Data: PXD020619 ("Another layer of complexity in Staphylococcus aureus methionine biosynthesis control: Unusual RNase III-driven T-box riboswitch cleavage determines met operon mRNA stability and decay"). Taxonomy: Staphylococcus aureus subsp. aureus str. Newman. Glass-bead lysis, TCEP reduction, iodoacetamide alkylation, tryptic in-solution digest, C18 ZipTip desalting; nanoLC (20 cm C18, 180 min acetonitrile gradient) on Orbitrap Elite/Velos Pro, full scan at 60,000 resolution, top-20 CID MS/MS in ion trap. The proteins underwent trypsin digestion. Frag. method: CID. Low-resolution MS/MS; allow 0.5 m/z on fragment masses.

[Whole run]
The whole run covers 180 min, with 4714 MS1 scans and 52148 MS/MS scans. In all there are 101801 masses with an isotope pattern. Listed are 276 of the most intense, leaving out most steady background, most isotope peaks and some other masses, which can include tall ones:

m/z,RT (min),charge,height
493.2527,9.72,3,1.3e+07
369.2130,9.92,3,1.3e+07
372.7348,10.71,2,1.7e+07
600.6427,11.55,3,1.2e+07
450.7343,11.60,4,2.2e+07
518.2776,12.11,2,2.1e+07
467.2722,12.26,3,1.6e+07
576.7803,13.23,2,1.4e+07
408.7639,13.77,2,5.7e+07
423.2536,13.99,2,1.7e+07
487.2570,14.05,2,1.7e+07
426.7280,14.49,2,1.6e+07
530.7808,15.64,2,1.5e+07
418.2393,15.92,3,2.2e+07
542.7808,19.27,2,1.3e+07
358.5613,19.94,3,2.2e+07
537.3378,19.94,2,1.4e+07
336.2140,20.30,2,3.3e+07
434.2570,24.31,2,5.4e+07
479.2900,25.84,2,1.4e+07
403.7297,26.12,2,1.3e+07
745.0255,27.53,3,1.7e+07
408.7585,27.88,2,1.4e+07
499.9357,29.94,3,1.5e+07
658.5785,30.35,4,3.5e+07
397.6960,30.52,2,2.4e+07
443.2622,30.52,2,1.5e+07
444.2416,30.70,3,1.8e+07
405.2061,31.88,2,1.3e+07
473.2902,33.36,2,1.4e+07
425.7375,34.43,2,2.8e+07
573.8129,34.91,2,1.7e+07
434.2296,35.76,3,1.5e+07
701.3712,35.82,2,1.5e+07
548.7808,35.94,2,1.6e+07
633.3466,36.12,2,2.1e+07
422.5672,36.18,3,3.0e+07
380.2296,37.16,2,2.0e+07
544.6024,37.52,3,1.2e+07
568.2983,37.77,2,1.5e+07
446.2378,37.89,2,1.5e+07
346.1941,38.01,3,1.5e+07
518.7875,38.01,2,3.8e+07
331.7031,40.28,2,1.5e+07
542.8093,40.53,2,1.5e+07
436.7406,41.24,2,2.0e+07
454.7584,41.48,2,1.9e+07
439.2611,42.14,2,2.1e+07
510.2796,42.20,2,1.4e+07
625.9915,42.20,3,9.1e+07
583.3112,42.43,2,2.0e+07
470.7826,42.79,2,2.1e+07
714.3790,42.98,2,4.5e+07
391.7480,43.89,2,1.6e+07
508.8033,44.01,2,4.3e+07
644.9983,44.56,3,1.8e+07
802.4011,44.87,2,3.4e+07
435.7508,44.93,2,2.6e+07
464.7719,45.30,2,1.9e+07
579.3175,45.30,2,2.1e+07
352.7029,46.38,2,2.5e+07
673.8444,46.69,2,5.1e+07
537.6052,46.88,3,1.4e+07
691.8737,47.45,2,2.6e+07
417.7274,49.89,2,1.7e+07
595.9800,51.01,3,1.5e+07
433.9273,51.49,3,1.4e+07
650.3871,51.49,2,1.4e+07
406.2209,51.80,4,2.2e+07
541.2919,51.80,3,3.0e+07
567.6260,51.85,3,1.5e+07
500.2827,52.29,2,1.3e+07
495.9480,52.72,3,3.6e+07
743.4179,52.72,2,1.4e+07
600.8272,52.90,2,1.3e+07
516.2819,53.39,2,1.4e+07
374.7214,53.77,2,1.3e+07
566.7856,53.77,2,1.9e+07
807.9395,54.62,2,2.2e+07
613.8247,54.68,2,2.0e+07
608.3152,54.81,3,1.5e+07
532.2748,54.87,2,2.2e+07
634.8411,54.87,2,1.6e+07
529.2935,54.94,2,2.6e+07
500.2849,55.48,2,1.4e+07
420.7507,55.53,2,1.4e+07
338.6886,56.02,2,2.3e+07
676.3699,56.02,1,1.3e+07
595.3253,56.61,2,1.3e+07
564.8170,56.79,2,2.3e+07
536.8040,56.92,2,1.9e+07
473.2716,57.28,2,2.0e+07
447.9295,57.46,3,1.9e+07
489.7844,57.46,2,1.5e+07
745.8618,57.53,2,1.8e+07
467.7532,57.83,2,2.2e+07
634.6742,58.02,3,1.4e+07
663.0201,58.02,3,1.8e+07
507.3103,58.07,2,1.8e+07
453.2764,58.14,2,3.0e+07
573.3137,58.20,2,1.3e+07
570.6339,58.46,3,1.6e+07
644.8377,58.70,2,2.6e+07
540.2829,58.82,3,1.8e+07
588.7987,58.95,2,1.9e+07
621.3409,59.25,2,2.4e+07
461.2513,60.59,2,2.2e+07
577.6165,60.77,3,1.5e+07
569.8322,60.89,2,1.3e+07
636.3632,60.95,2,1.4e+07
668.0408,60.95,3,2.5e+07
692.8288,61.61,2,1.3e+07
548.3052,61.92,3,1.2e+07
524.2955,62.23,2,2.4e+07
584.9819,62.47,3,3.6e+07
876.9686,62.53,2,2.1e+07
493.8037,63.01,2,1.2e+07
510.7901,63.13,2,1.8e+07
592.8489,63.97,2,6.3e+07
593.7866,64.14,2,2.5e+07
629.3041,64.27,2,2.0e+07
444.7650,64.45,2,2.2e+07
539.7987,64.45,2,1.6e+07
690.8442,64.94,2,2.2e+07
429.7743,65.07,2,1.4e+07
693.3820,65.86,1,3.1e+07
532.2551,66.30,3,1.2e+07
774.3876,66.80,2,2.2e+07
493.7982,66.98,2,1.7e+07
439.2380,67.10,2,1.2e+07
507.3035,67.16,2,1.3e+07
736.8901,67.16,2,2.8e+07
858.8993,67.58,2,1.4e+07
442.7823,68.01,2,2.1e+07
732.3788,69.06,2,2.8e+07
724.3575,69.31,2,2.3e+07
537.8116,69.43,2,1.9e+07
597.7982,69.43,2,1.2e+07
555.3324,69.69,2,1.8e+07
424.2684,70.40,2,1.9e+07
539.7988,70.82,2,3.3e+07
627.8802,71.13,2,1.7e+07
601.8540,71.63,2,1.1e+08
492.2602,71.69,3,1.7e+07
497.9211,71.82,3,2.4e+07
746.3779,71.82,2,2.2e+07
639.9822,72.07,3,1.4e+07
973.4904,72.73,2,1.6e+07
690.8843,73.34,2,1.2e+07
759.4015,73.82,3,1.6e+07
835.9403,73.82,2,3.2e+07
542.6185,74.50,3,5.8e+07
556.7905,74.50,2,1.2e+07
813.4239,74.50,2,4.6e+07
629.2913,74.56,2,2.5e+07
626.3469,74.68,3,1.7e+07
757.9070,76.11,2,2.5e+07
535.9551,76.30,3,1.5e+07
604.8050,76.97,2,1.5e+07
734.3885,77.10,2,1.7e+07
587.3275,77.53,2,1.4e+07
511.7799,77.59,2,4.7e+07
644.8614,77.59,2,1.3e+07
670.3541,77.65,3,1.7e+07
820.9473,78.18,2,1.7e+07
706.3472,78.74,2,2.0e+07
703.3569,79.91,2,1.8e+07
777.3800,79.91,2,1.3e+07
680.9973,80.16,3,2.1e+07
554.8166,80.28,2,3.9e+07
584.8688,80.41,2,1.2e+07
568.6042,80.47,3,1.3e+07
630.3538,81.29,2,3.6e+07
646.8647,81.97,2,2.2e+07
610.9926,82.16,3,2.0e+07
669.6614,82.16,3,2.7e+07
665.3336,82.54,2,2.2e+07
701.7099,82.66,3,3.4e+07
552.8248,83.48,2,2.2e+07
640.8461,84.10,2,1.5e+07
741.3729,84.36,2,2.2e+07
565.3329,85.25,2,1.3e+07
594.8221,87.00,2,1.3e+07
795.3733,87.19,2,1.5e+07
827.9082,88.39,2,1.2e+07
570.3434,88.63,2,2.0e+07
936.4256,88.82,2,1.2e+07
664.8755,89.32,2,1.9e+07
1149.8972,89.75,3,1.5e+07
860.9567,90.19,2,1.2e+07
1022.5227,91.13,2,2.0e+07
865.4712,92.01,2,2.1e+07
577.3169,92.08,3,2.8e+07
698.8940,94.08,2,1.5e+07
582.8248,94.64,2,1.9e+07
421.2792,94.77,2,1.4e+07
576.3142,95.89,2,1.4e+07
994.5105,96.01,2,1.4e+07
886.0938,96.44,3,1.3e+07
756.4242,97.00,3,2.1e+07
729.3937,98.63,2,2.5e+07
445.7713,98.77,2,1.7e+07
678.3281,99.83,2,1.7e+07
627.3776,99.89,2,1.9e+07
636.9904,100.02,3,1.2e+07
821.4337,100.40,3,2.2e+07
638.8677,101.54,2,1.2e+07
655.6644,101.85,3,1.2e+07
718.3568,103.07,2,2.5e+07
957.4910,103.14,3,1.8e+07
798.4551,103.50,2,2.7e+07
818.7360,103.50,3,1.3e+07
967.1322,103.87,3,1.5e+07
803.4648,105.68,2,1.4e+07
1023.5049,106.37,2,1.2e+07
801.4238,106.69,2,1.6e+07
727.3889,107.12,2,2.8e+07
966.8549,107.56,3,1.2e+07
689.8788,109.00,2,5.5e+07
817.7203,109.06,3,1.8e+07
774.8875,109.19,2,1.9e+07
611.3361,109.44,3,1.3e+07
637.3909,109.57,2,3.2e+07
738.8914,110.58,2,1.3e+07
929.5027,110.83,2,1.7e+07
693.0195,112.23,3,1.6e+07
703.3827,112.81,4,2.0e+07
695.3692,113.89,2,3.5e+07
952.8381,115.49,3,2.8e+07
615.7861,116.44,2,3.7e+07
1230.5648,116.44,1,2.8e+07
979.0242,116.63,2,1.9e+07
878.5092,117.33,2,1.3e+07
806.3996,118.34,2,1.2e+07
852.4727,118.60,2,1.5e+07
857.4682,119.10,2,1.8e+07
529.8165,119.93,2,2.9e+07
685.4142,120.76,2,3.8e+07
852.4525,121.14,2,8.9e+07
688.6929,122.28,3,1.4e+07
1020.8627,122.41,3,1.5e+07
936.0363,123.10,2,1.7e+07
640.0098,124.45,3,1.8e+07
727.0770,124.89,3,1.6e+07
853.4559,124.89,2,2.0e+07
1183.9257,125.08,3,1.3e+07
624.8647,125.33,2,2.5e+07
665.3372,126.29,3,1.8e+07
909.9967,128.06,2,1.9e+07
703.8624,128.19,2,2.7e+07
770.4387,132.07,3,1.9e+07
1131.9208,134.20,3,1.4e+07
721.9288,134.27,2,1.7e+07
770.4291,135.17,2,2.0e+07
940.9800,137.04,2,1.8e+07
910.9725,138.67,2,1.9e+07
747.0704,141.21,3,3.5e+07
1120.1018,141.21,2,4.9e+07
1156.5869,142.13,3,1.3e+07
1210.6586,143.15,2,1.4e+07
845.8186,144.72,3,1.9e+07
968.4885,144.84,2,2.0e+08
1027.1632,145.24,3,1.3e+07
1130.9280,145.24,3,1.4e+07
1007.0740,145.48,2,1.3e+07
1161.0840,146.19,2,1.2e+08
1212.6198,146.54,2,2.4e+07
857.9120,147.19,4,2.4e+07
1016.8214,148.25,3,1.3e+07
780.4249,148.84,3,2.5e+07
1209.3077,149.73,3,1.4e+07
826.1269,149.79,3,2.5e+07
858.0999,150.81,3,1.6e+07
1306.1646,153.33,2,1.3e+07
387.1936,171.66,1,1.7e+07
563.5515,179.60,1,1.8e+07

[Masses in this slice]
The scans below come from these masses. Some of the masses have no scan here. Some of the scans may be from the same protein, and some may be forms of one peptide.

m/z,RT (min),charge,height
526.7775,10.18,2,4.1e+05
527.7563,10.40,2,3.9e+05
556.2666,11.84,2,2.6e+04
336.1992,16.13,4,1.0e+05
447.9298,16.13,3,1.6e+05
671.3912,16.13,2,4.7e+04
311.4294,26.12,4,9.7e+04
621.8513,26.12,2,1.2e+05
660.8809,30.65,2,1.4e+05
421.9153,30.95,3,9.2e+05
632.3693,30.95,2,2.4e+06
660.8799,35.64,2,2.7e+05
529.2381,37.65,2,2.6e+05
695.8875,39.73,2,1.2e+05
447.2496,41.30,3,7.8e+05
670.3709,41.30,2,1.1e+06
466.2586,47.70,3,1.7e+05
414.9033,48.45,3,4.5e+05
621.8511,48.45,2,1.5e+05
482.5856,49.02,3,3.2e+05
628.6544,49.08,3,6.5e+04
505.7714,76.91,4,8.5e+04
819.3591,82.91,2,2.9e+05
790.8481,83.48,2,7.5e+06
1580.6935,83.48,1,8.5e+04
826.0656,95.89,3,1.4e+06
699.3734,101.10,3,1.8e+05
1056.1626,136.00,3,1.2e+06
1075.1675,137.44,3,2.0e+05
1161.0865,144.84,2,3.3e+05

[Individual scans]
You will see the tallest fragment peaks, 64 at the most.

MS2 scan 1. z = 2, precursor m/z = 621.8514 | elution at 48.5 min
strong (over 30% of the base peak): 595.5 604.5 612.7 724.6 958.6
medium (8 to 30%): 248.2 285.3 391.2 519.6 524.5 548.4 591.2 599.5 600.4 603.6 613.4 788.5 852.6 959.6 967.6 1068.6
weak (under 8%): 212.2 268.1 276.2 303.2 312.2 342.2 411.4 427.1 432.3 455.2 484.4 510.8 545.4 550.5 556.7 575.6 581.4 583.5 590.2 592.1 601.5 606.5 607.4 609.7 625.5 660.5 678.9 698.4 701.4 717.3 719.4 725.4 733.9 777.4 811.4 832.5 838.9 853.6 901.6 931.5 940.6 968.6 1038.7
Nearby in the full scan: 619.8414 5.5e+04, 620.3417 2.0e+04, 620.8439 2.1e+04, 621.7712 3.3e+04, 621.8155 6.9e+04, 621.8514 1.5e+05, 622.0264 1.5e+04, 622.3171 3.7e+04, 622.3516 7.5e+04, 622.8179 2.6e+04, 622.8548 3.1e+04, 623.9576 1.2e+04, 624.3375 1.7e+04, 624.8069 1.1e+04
Candidates: {"(+57.02)-FADKVTIVHR": "55%"}
What each peak is: {"312.2": "y2", "411.4": "y3", "524.5": "y4", "625.5": "y5", "724.6": "y6", "852.6": "y7", "967.6": "y8", "484.4": "y8^2", "1038.7": "y9", "276.2": "b2", "391.2": "b3", "719.4": "b6", "832.5": "b7", "931.5": "b8", "1068.6": "b9", "600.4": "b5-18", "701.4": "b6-18", "248.2": "a2", "612.7": "precursor-18^2", "725.4": "y6+i", "853.6": "y7+i", "968.6": "y8+i"}

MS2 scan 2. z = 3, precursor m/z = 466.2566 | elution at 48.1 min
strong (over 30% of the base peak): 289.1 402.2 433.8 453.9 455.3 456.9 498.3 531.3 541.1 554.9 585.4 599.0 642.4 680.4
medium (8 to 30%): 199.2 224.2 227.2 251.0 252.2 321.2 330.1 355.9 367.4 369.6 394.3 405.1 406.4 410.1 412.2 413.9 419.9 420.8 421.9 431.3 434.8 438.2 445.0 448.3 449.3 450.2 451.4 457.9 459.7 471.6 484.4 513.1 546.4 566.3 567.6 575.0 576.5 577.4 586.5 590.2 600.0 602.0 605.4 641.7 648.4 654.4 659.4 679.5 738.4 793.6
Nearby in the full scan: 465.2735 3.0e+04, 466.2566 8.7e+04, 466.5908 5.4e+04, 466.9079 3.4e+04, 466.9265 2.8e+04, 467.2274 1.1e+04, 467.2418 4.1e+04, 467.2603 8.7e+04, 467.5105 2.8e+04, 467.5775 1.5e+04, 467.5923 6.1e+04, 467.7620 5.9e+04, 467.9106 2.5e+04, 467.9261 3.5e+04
Candidates: {"(+57.02)-KIGVPGEQELGGR": "25%", "K(+57.02)IGVPGEQELGGR": "25%", "(+57.02)-KLGVPGEQELGGR": "10%"}
What each peak is, taking the likeliest candidate: {"289.1": "y3", "402.2": "y4", "531.3": "y5", "330.1": "y6^2", "471.6": "y9^2", "455.3": "b4", "738.4": "b7", "369.6": "b7^2", "433.8": "b8^2", "498.3": "b9^2", "554.9": "b10^2"}

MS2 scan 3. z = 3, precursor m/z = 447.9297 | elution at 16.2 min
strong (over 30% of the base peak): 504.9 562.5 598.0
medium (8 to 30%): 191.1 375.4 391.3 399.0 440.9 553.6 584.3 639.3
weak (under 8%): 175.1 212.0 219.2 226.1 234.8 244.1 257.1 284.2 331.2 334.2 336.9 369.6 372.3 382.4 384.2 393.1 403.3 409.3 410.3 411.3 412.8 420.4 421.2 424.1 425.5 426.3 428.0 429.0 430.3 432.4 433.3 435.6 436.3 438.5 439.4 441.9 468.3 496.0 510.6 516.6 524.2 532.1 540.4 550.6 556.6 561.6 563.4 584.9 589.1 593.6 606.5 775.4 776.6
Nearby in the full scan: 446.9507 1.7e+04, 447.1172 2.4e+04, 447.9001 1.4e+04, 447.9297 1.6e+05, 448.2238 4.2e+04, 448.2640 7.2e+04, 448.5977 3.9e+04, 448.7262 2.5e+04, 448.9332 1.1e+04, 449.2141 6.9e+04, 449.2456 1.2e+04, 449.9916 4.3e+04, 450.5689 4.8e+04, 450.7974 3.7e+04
Candidates: {"FADKVTIVHRR": "99%"}
What each peak is: {"175.1": "y1", "331.2": "y2", "468.3": "y3", "391.3": "y6^2", "440.9": "y7^2", "504.9": "y8^2", "562.5": "y9^2", "375.4": "y9^3", "598.0": "y10^2", "399.0": "y10^3", "219.2": "b2", "334.2": "b3", "584.3": "b10^2", "553.6": "y9-18^2", "191.1": "a2"}

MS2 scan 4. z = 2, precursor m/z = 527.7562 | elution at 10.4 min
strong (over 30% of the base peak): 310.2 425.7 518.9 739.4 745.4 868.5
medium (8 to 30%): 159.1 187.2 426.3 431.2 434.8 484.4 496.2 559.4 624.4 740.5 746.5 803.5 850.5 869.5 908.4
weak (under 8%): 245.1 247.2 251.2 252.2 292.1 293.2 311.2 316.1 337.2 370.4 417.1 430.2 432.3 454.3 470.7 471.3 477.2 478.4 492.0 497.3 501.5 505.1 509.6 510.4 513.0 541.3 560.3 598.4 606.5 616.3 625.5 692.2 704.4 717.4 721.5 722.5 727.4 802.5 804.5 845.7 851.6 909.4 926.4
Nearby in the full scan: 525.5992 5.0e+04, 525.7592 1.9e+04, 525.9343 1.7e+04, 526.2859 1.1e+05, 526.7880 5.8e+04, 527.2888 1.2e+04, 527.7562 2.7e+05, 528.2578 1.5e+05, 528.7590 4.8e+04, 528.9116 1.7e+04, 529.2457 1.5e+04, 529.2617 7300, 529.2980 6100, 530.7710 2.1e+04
Candidates: {"SVEDKGEYK": "99%"}
What each peak is: {"310.2": "y2", "496.2": "y4", "624.4": "y5", "739.4": "y6", "370.4": "y6^2", "868.5": "y7", "434.8": "y7^2", "484.4": "y8^2", "187.2": "b2", "316.1": "b3", "431.2": "b4", "559.4": "b5", "616.3": "b6", "745.4": "b7", "908.4": "b8", "292.1": "y2-18", "721.5": "y6-18", "850.5": "y7-18", "425.7": "y7-18^2", "541.3": "b5-18", "598.4": "b6-18", "727.4": "b7-18", "159.1": "a2", "717.4": "a7", "518.9": "precursor-18^2", "432.3": "b4+i", "497.3": "y4+i", "560.3": "b5+i", "625.5": "y5+i", "740.5": "y6+i", "746.5": "b7+i", "851.6": "y7-18+i", "869.5": "y7+i", "909.4": "b8+i"}

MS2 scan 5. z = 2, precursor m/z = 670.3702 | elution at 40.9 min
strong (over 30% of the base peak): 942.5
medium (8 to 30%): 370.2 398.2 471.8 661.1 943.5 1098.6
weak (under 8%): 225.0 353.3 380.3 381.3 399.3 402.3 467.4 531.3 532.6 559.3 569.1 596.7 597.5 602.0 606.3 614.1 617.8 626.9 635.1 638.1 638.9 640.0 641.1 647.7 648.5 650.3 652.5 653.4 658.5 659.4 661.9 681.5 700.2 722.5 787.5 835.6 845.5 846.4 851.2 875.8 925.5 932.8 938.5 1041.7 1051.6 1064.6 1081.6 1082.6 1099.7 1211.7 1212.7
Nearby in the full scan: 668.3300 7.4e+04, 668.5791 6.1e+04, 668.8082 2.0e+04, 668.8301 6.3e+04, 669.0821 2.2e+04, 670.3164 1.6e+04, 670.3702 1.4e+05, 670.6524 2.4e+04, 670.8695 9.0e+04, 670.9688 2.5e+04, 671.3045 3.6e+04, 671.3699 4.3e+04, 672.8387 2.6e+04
Candidates: {"KIGVPGEQELGGR": "50%", "KLGVPGEQELGGR": "50%"}
I/L variants: identical fragment masses.
What each peak is, taking the likeliest candidate: {"402.3": "y4", "659.4": "y6", "845.5": "y8", "942.5": "y9", "471.8": "y9^2", "1098.6": "y11", "1211.7": "y12", "606.3": "y12^2", "398.2": "b4", "1051.6": "b10", "381.3": "b4-17", "370.2": "a4", "661.1": "precursor-18^2", "399.3": "b4+i", "846.4": "y8+i", "943.5": "y9+i", "1099.7": "y11+i", "1212.7": "y12+i"}

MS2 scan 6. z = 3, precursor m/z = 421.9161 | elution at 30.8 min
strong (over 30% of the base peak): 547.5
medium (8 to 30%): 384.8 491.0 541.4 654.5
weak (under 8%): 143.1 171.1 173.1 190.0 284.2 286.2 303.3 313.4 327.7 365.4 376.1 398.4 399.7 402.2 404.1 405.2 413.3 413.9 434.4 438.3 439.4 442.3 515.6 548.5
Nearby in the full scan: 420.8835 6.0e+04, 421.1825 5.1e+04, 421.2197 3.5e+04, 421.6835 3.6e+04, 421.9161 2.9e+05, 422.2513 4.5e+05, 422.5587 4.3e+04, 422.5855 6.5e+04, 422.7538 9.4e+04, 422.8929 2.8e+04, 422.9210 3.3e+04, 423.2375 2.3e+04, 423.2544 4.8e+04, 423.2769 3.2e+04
Candidates: {"AVIIATGAEYKK": "90%"}
What each peak is: {"438.3": "y3", "434.4": "y8^2", "491.0": "y9^2", "327.7": "y9^3", "547.5": "y10^2", "365.4": "y10^3", "171.1": "b2", "413.9": "b9^2", "143.1": "a2", "541.4": "a6"}

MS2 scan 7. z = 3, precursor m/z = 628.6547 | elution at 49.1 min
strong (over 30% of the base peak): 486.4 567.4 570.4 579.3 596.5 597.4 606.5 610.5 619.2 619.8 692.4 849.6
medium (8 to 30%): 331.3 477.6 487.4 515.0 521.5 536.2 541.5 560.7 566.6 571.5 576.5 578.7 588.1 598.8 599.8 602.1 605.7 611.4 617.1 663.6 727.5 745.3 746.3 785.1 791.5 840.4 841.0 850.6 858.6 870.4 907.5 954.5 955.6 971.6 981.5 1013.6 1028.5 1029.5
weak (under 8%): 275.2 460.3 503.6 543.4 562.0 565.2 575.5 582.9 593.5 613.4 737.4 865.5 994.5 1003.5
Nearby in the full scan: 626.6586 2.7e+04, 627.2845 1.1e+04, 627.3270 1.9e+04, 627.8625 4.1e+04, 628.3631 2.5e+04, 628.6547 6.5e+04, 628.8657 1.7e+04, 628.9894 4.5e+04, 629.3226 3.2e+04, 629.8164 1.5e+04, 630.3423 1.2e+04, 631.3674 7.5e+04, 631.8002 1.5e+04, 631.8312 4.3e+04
Against scan 4, this peptide measures about 829.44 Da heavier. Recurring here: that scan's b7. Moved by the same mass, divided by the ion's charge: that scan's y6^2 to 785.1 (y13^2 here), y7^2 to 849.6 (y14^2 here).
Candidates: {"SVEDKGEYK(+57.02)VINFGNK": "60%", "SVEDK(+57.02)GEYKVINFGNK": "5%"}
Too few site-determining ions to place the modification firmly.
What each peak is, taking the likeliest candidate: {"579.3": "y5", "692.4": "y6", "791.5": "y7", "570.4": "y9^2", "663.6": "y11^2", "727.5": "y12^2", "785.1": "y13^2", "849.6": "y14^2", "599.8": "y15^3", "745.3": "b7", "596.5": "b10^2", "746.3": "b7+i"}

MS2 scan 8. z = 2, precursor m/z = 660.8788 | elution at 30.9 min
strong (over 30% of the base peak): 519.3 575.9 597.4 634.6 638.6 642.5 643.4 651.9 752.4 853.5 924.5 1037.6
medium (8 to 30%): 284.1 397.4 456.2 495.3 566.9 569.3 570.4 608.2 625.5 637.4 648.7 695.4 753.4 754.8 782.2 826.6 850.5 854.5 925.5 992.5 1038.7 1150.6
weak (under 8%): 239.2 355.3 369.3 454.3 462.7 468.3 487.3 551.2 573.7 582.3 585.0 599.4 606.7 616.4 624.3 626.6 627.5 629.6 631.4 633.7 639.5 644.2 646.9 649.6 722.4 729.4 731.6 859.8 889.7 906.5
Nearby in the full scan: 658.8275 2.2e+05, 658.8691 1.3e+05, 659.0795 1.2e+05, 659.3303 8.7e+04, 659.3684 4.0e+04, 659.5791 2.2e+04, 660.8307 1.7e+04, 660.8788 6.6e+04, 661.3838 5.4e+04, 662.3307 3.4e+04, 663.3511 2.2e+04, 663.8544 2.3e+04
Against scan 6, this peptide measures about 57.02 Da heavier. Shifted by that mass, divided by the ion's charge: scan 6's y3 to 495.3, y9^2 to 519.3, y10^2 to 575.9.
Candidates: {"AVIIATGAEYK(+57.02)K": "65%"}
What each peak is: {"495.3": "y3", "624.3": "y4", "695.4": "y5", "752.4": "y6", "853.5": "y7", "924.5": "y8", "1037.6": "y9", "519.3": "y9^2", "1150.6": "y10", "575.9": "y10^2", "625.5": "y11^2", "397.4": "b4", "468.3": "b5", "569.3": "b6", "826.6": "b9", "906.5": "y8-18", "566.9": "y10-18^2", "369.3": "a4", "651.9": "precursor-18^2", "753.4": "y6+i", "854.5": "y7+i", "925.5": "y8+i", "1038.7": "y9+i"}

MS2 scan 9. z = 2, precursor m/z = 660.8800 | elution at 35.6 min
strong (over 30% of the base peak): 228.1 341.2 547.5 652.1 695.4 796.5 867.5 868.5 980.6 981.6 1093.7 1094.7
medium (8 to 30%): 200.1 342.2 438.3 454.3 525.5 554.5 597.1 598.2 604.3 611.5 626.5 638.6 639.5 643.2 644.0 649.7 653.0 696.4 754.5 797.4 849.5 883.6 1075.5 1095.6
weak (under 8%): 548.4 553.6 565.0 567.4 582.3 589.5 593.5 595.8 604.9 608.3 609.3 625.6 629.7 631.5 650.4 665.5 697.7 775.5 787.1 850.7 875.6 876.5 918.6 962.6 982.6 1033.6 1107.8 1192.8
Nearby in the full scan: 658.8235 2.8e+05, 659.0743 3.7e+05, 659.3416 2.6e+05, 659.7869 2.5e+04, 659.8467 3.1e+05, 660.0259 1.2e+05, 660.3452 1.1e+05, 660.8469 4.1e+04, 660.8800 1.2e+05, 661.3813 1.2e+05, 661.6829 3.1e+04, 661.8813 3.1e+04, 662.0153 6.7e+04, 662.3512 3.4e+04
Against scan 6, this peptide measures about 57.02 Da heavier. Recurring here: scan 6's y3 and y10^2. Shifted by that mass: scan 6's b2 to 228.1.
Candidates: {"(+57.02)-AVIIATGAEYKK": "85%"}
What each peak is: {"438.3": "y3", "567.4": "y4", "638.6": "y5", "695.4": "y6", "796.5": "y7", "867.5": "y8", "980.6": "y9", "1093.7": "y10", "547.5": "y10^2", "1192.8": "y11", "597.1": "y11^2", "228.1": "b2", "341.2": "b3", "454.3": "b4", "525.5": "b5", "626.5": "b6", "754.5": "b8", "883.6": "b9", "849.5": "y8-18", "962.6": "y9-18", "608.3": "b6-18", "665.5": "b7-18", "200.1": "a2", "652.1": "precursor-18^2", "696.4": "y6+i", "797.4": "y7+i", "850.7": "y8-18+i", "868.5": "y8+i", "981.6": "y9+i", "1094.7": "y10+i"}

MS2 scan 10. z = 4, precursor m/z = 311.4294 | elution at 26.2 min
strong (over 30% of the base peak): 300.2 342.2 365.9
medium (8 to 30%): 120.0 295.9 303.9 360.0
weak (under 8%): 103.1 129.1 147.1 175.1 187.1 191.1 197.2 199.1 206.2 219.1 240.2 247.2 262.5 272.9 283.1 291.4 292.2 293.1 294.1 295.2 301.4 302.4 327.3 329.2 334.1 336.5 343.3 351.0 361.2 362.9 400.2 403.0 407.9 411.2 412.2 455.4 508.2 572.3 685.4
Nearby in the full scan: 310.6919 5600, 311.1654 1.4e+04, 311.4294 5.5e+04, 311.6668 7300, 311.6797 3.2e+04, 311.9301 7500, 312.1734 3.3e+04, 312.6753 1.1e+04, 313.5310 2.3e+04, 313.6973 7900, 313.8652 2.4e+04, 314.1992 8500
Against scan 3, this peptide measures about 99.08 Da lighter. Shared peaks include scan 3's b2 and y1. Moved by the same mass, divided by the ion's charge: that scan's y9^3 to 342.2 (y8^3 here), y10^3 to 365.9 (y9^3 here).
Candidates: {"FADK(+57.02)VTIVHR": "70%"}
What each peak is: {"175.1": "y1", "411.2": "y3", "206.2": "y3^2", "362.9": "y6^2", "303.9": "y7^3", "342.2": "y8^3", "365.9": "y9^3", "219.1": "b2", "191.1": "a2", "360.0": "b6^2 or y9-18^3", "120.0": "F immonium", "412.2": "y3+i"}

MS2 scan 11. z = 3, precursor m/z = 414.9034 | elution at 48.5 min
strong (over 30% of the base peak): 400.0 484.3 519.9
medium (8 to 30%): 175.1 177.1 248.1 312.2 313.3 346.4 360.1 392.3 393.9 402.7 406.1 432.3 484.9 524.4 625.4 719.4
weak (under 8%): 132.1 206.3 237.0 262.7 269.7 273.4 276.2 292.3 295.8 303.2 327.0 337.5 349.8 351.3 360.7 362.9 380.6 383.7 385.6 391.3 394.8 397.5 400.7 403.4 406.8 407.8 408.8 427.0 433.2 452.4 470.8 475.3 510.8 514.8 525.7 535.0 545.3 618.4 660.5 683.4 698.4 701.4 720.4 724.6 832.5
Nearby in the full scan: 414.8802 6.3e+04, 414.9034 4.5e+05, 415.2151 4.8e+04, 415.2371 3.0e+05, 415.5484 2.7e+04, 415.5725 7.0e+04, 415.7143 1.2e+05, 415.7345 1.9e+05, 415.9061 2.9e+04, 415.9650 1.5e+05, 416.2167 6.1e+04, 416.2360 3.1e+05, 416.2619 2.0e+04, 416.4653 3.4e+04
Candidates: {"(+57.02)-FADKVTIVHR": "85%"}
What each peak is: {"175.1": "y1", "312.2": "y2", "524.4": "y4", "625.4": "y5", "724.6": "y6", "362.9": "y6^2", "427.0": "y7^2", "484.3": "y8^2", "519.9": "y9^2", "276.2": "b2", "391.3": "b3", "618.4": "b5", "719.4": "b6", "360.1": "b6^2", "832.5": "b7", "701.4": "b6-18", "177.1": "a1", "248.1": "a2", "720.4": "b6+i"}

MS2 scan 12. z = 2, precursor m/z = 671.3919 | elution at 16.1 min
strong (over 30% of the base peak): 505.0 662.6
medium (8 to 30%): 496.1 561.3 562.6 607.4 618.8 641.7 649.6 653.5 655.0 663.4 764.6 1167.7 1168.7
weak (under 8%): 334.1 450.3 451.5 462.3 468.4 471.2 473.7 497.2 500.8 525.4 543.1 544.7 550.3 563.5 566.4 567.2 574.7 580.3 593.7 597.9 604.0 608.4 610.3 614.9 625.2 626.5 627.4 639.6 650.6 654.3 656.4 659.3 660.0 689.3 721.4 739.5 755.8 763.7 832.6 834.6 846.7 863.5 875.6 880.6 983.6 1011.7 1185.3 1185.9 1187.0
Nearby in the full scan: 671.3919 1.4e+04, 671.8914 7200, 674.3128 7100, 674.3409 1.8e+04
Same neutral mass as scan 3, at another charge and at about the same time. Shared peaks include scan 3's b3, y3, y8^2 and y9^2.
Candidates: {"FADKVTIVHRR": "99%"}
What each peak is: {"468.4": "y3", "880.6": "y7", "505.0": "y8^2", "562.6": "y9^2", "334.1": "b3", "462.3": "b4", "561.3": "b5", "1011.7": "b9", "1167.7": "b10", "450.3": "y3-18", "550.3": "y4-17", "764.6": "y6-17", "863.5": "y7-17", "496.1": "y8-18^2", "662.6": "precursor-18^2", "1168.7": "b10+i"}

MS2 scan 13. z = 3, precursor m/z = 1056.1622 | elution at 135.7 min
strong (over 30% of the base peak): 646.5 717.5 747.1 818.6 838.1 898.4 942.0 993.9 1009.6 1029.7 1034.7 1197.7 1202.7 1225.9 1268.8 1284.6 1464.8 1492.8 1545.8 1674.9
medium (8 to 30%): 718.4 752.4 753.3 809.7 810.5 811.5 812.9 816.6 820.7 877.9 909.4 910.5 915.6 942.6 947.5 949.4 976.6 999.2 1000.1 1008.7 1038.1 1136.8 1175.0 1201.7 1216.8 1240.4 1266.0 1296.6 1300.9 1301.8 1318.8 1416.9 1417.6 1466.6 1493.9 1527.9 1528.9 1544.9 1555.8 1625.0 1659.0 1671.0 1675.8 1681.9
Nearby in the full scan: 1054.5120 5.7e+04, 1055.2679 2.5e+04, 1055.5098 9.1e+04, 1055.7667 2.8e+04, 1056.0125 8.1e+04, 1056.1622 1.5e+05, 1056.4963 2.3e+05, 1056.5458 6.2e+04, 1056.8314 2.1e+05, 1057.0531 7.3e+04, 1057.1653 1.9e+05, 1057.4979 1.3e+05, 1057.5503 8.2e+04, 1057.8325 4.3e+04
Candidates: {"GIPGGQMANTEEVENFPGFEMITGPDLSTK": "60%"}
What each peak is: {"717.5": "y7", "818.6": "y8", "1492.8": "y14", "747.1": "y14^2", "820.7": "y15^2", "942.0": "y17^2", "1284.6": "b13", "1527.9": "b15", "1674.9": "b16", "838.1": "b16^2", "1175.0": "b22^2", "1225.9": "b23^2", "1416.9": "b27^2", "909.4": "b10-18", "1216.8": "b23-18^2", "877.9": "y16^2 or b17-18^2", "718.4": "y7+i", "910.5": "b10-18+i", "1493.9": "y14+i", "1528.9": "b15+i", "1675.8": "b16+i"}

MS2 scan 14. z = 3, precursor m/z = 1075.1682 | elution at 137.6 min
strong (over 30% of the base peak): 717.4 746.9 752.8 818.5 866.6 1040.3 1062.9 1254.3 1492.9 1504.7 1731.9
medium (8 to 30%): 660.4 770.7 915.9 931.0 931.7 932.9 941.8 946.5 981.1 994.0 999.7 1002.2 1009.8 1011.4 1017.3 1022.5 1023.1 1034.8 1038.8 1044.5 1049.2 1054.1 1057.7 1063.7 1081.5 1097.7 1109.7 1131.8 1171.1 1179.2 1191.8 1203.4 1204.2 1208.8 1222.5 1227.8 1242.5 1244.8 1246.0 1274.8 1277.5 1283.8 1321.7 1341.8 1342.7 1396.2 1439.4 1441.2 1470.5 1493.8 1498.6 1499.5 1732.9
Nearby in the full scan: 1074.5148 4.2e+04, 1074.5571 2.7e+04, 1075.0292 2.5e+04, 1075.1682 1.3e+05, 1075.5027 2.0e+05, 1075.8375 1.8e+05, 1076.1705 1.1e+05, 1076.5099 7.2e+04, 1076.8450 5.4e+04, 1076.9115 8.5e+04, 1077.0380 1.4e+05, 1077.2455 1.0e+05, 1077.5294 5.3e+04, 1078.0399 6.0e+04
Candidates: {"(+57.02)-GIPGGQMANTEEVENFPGFEMITGPDLSTK": "15%", "GIPGGQM(+57.02)ANTEEVENFPGFEMITGPDLSTK": "10%"}
Too few site-determining ions to place the modification firmly.
What each peak is, taking the likeliest candidate: {"660.4": "y6", "717.4": "y7", "818.5": "y8", "931.7": "y9", "1191.8": "y11", "1492.9": "y14", "746.9": "y14^2", "1171.1": "y21^2", "1242.5": "b12", "1341.8": "b13", "1731.9": "b16", "866.6": "b16^2", "1017.3": "b19^2", "1081.5": "b20^2", "1254.3": "b23^2", "1321.7": "y12-17", "1342.7": "b13+i", "1493.8": "y14+i", "1732.9": "b16+i"}

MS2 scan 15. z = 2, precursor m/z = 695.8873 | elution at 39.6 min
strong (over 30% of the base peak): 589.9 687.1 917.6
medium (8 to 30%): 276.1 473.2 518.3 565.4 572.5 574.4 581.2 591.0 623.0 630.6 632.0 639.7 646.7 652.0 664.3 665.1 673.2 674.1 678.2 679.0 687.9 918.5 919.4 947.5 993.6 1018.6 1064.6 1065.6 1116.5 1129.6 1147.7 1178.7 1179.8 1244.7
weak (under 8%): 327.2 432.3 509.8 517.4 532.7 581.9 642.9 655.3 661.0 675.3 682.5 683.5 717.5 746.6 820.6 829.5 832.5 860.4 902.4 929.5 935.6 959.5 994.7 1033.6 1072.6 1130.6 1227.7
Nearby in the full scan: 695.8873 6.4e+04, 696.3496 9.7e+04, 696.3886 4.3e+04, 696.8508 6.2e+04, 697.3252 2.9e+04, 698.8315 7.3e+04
Candidates: {"VINFGNK(+57.02)ELTAK": "50%", "VINFGNKE(+57.02)LTAK": "20%"}
Too few site-determining ions to place the modification firmly.
What each peak is, taking the likeliest candidate: {"432.3": "y4", "746.6": "y6", "860.4": "y7", "917.6": "y8", "1064.6": "y9", "1178.7": "y10", "589.9": "y10^2", "646.7": "y11^2", "327.2": "b3", "959.5": "b8", "1072.6": "b9", "1244.7": "b11", "623.0": "b11^2", "1227.7": "b11-17", "687.1": "precursor-18^2", "918.5": "y8+i", "1065.6": "y9+i", "1179.8": "y10+i"}

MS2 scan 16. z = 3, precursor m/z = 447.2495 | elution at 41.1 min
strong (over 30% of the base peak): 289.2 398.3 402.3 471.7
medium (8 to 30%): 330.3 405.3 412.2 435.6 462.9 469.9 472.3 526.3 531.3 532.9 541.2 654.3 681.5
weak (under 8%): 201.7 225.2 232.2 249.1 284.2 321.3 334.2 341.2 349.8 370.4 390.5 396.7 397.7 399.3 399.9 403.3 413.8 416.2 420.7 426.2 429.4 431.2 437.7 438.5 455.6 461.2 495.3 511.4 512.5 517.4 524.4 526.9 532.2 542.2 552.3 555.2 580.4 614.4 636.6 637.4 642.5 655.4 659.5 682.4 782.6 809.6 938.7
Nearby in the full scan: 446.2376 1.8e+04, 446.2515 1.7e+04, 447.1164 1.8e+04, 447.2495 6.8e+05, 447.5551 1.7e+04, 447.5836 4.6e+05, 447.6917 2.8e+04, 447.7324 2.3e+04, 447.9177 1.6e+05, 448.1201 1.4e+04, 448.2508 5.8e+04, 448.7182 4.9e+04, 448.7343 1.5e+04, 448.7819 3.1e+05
Candidates: {"KIGVPGEQELGGR": "50%", "KLGVPGEQELGGR": "50%"}
I/L variants: identical fragment masses.
What each peak is, taking the likeliest candidate: {"232.2": "y2", "289.2": "y3", "402.3": "y4", "201.7": "y4^2", "531.3": "y5", "659.5": "y6", "330.3": "y6^2", "471.7": "y9^2", "398.3": "b4", "495.3": "b5", "552.3": "b6", "681.5": "b7", "809.6": "b8", "405.3": "b8^2", "469.9": "b9^2", "526.3": "b10^2", "462.9": "y9-18^2", "225.2": "b2-17", "399.3": "b4+i", "403.3": "y4+i", "532.2": "y5+i", "682.4": "b7+i"}

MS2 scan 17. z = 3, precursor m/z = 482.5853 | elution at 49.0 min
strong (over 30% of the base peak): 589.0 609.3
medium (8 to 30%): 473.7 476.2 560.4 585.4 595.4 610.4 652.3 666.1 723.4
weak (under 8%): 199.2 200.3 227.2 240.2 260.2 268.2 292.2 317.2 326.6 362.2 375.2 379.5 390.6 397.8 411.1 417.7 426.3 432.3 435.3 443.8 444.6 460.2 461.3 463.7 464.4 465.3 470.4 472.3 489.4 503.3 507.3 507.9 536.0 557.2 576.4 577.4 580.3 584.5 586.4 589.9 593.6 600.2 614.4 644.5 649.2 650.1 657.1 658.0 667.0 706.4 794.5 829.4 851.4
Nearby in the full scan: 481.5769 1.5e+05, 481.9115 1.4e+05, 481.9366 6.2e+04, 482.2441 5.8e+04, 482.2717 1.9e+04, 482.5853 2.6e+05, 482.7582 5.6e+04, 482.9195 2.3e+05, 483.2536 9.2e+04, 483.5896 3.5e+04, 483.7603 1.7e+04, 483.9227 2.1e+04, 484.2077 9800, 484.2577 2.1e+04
Candidates: {"(+57.02)-KFGAVYQYGDIK": "50%", "K(+57.02)FGAVYQYGDIK": "20%"}
Too few site-determining ions to place the modification firmly.
What each peak is, taking the likeliest candidate: {"260.2": "y2", "375.2": "y3", "432.3": "y4", "595.4": "y5", "443.8": "y7^2", "461.3": "b4", "560.4": "b5", "851.4": "b7", "426.3": "b7^2", "507.9": "b8^2", "723.4": "y6 or b6"}

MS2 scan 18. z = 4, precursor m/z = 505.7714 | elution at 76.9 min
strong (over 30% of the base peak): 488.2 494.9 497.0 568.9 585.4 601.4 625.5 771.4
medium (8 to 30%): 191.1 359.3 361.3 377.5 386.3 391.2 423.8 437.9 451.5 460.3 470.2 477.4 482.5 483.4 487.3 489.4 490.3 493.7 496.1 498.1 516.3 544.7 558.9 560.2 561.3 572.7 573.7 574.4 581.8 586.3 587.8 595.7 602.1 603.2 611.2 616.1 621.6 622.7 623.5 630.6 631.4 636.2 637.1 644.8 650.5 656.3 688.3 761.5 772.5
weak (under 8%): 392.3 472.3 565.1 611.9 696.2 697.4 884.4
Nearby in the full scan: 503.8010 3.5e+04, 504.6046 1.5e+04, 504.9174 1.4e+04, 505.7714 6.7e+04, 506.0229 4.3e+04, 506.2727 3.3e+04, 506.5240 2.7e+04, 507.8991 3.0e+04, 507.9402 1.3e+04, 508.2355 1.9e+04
Candidates: {"(+57.02)-AFKNDKIDFIWSHTLK": "35%", "AFK(+57.02)NDKIDFIWSHTLK": "15%", "AFKNDK(+57.02)IDFIWSHTLK": "15%", "AFKND(+57.02)KIDFIWSHTLK": "5%"}
Too few site-determining ions to place the modification firmly.
What each peak is, taking the likeliest candidate: {"361.3": "y3", "585.4": "y5", "771.4": "y6", "884.4": "y7", "516.3": "y8^2", "630.6": "y10^2", "761.5": "b6", "437.9": "b7^2", "568.9": "b9^2", "386.3": "b3-18 or y6^2", "625.5": "b10^2 or b15^3", "586.3": "y5+i", "772.5": "y6+i"}

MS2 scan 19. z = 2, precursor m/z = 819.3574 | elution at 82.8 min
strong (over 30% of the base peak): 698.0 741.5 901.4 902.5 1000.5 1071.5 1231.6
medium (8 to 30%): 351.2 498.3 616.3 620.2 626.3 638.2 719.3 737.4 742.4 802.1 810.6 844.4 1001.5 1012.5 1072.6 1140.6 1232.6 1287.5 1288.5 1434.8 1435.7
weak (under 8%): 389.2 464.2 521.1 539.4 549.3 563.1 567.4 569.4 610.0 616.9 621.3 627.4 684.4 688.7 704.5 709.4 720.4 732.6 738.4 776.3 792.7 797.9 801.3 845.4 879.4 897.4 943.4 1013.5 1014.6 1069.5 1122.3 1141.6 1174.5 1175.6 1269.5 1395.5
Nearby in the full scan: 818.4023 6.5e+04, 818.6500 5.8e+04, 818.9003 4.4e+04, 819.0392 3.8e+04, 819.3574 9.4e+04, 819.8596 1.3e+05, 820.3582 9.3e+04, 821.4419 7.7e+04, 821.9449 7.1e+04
Candidates: unassigned

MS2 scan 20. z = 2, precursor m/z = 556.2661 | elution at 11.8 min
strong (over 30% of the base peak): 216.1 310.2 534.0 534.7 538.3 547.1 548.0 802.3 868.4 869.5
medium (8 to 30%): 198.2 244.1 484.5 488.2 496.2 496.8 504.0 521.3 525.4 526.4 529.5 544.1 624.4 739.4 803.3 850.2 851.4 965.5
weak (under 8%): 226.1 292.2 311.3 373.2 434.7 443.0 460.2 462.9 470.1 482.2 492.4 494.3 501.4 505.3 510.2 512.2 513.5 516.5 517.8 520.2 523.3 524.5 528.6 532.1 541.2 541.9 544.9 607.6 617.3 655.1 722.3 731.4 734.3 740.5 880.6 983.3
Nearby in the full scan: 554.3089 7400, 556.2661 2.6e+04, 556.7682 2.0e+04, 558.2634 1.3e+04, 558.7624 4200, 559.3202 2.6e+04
Relative to scan 4, this peptide measures about 57.02 Da heavier. Shared peaks include scan 4's y2, y4, y5, y6, y7, y7^2 and y8^2. Shifted by that mass: scan 4's b2 to 244.1, b3 to 373.2, b4 to 488.2, b7 to 802.3, b8 to 965.5.
Candidates: {"(+57.02)-SVEDKGEYK": "75%"}
What each peak is: {"310.2": "y2", "496.2": "y4", "624.4": "y5", "739.4": "y6", "868.4": "y7", "434.7": "y7^2", "484.5": "y8^2", "244.1": "b2", "373.2": "b3", "488.2": "b4", "802.3": "b7", "965.5": "b8", "292.2": "y2-18", "722.3": "y6-17", "226.1": "b2-18", "216.1": "a2", "460.2": "a4", "547.1": "precursor-18^2", "740.5": "y6+i", "803.3": "b7+i", "869.5": "y7+i"}

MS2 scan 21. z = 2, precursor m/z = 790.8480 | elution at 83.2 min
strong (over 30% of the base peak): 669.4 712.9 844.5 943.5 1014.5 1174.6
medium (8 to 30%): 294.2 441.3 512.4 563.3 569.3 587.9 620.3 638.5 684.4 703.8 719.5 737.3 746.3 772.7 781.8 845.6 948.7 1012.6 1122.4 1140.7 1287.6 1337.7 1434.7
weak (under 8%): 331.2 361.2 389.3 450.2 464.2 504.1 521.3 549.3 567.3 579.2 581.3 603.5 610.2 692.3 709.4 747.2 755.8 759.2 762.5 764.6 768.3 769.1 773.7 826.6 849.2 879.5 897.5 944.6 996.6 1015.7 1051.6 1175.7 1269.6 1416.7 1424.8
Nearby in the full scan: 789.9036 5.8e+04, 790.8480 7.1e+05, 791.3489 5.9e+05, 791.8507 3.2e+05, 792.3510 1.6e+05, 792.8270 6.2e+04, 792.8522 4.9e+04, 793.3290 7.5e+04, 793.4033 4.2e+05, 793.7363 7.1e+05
Candidates: {"GVSYC(+57.02)AVC(+57.02)DGAFFK": "99%"}
What each peak is: {"294.2": "y2", "441.3": "y3", "512.4": "y4", "569.3": "y5", "684.4": "y6", "844.5": "y7", "943.5": "y8", "1014.5": "y9", "1174.6": "y10", "587.9": "y10^2", "1337.7": "y11", "669.4": "y11^2", "1424.8": "y12", "712.9": "y12^2", "762.5": "y13^2", "567.3": "b5", "638.5": "b6", "737.3": "b7", "897.5": "b8", "1012.6": "b9", "1140.7": "b11", "1287.6": "b12", "1434.7": "b13", "826.6": "y7-18", "996.6": "y9-18", "389.3": "b4-18", "549.3": "b5-18", "620.3": "b6-18", "719.5": "b7-18", "879.5": "b8-18", "1269.6": "b12-18", "1416.7": "b13-18", "781.8": "precursor-18^2", "845.6": "y7+i", "944.6": "y8+i", "1015.7": "y9+i", "1175.7": "y10+i"}

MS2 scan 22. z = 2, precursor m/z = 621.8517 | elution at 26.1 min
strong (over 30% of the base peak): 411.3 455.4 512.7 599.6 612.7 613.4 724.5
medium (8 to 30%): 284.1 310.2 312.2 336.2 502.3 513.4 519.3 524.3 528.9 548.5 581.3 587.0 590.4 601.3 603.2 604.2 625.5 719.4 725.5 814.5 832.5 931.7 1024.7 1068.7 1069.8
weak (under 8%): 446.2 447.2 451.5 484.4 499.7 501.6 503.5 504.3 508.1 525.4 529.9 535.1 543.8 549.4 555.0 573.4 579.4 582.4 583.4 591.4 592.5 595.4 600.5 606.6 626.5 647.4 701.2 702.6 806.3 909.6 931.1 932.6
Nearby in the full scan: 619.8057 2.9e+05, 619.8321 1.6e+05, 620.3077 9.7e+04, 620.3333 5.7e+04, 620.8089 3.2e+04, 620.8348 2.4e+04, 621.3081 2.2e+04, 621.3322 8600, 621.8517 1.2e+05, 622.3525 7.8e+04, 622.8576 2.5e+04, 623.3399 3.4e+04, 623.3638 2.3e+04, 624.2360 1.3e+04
The same neutral mass as scan 11, at another charge, but 22 min earlier. A modification may sit on another residue here, which would move the fragments between the two sites. Shared peaks include that scan's b6, b7, y2, y4, y5 and y6.
Candidates: {"FADK(+57.02)VTIVHR": "75%"}
What each peak is: {"312.2": "y2", "411.3": "y3", "524.3": "y4", "625.5": "y5", "724.5": "y6", "909.6": "y7", "455.4": "y7^2", "1024.7": "y8", "512.7": "y8^2", "548.5": "y9^2", "519.3": "b4", "719.4": "b6", "832.5": "b7", "931.7": "b8", "1068.7": "b9", "502.3": "b4-17", "601.3": "b5-17", "814.5": "b7-18", "590.4": "a5", "612.7": "precursor-18^2", "525.4": "y4+i", "626.5": "y5+i", "725.5": "y6+i", "932.6": "b8+i", "1069.8": "b9+i"}

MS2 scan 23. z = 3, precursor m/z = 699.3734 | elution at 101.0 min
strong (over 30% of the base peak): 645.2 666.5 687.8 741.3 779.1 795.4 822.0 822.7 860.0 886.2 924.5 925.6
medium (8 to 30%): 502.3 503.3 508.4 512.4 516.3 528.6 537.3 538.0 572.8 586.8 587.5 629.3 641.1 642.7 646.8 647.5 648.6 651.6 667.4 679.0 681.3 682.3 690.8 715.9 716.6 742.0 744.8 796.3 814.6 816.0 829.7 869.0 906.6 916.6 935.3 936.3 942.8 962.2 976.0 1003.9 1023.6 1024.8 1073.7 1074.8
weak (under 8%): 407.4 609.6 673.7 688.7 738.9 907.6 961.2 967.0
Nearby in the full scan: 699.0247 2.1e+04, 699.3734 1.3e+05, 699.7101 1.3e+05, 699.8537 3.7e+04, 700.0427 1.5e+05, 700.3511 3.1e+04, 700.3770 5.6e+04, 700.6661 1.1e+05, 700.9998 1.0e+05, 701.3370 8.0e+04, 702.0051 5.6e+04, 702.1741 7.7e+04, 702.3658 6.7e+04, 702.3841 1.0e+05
Candidates: {"RLFVIGGGDSAVEEGTFLTK": "99%"}
What each peak is: {"508.4": "y4", "609.6": "y5", "666.5": "y6", "795.4": "y7", "924.5": "y8", "1023.6": "y9", "512.4": "y9^2", "516.3": "b4", "629.3": "b5", "1073.7": "b11", "537.3": "b11^2", "586.8": "b12^2", "651.6": "b13^2", "715.9": "b14^2", "744.8": "b15^2", "667.4": "y6+i", "796.3": "y7+i", "1024.8": "y9+i"}

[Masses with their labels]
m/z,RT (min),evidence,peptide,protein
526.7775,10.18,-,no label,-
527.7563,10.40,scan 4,SVEDKGEYK,trxB
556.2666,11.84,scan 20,(+57.02)-SVEDKGEYK (uncertain),"trxB, if the peptide is right"
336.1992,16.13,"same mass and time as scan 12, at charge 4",FADKVTIVHRR,trxB
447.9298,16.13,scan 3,FADKVTIVHRR,trxB
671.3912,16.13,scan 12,FADKVTIVHRR,trxB
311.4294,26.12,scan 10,FADK(+57.02)VTIVHR (uncertain),"trxB, if the peptide is right"
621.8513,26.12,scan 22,FADK(+57.02)VTIVHR (uncertain),"trxB, if the peptide is right"
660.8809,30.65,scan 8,AVIIATGAEYK(+57.02)K (uncertain),"trxB, if the peptide is right"
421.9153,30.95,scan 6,AVIIATGAEYKK,trxB
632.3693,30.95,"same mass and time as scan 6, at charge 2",AVIIATGAEYKK,trxB
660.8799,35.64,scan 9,(+57.02)-AVIIATGAEYKK,trxB
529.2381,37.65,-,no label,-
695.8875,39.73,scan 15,VINFGNK(+57.02)ELTAK (uncertain),"trxB, if the peptide is right"
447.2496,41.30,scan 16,KIGVPGEQELGGR (I or L uncertain),trxB
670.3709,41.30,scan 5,KIGVPGEQELGGR (I or L uncertain),trxB
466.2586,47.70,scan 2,(+57.02)-KIGVPGEQELGGR (only a guess),"trxB, if the peptide is right"
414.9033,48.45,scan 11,(+57.02)-FADKVTIVHR,trxB
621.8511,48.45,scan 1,(+57.02)-FADKVTIVHR (uncertain),"trxB, if the peptide is right"
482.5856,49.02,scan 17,(+57.02)-KFGAVYQYGDIK (uncertain),"trxB, if the peptide is right"
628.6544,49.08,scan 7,SVEDKGEYK(+57.02)VINFGNK (uncertain),"trxB, if the peptide is right"
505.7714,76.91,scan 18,(+57.02)-AFKNDKIDFIWSHTLK (only a guess),"trxB, if the peptide is right"
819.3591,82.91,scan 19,no label,-
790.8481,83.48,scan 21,GVSYC(+57.02)AVC(+57.02)DGAFFK,trxB
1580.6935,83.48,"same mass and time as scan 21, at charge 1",GVSYC(+57.02)AVC(+57.02)DGAFFK,trxB
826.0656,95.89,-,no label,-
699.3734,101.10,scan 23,RLFVIGGGDSAVEEGTFLTK,trxB
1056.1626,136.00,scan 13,GIPGGQMANTEEVENFPGFEMITGPDLSTK (uncertain),"trxB, if the peptide is right"
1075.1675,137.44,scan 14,(+57.02)-GIPGGQMANTEEVENFPGFEMITGPDLSTK (only a guess),"trxB, if the peptide is right"
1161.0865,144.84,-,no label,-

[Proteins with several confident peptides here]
- Scans 3, 4, 5, 6, 9, 11, 12, 16, 21 and 23: 7 peptides of Thioredoxin reductase (trxB, P66010). These scans cover residues 85-93, 106-143 and 146-176 of its 311 residues. Scans 1, 2, 7, 8, 10, 13, 14, 15, 17, 18, 20 and 22 may belong here too.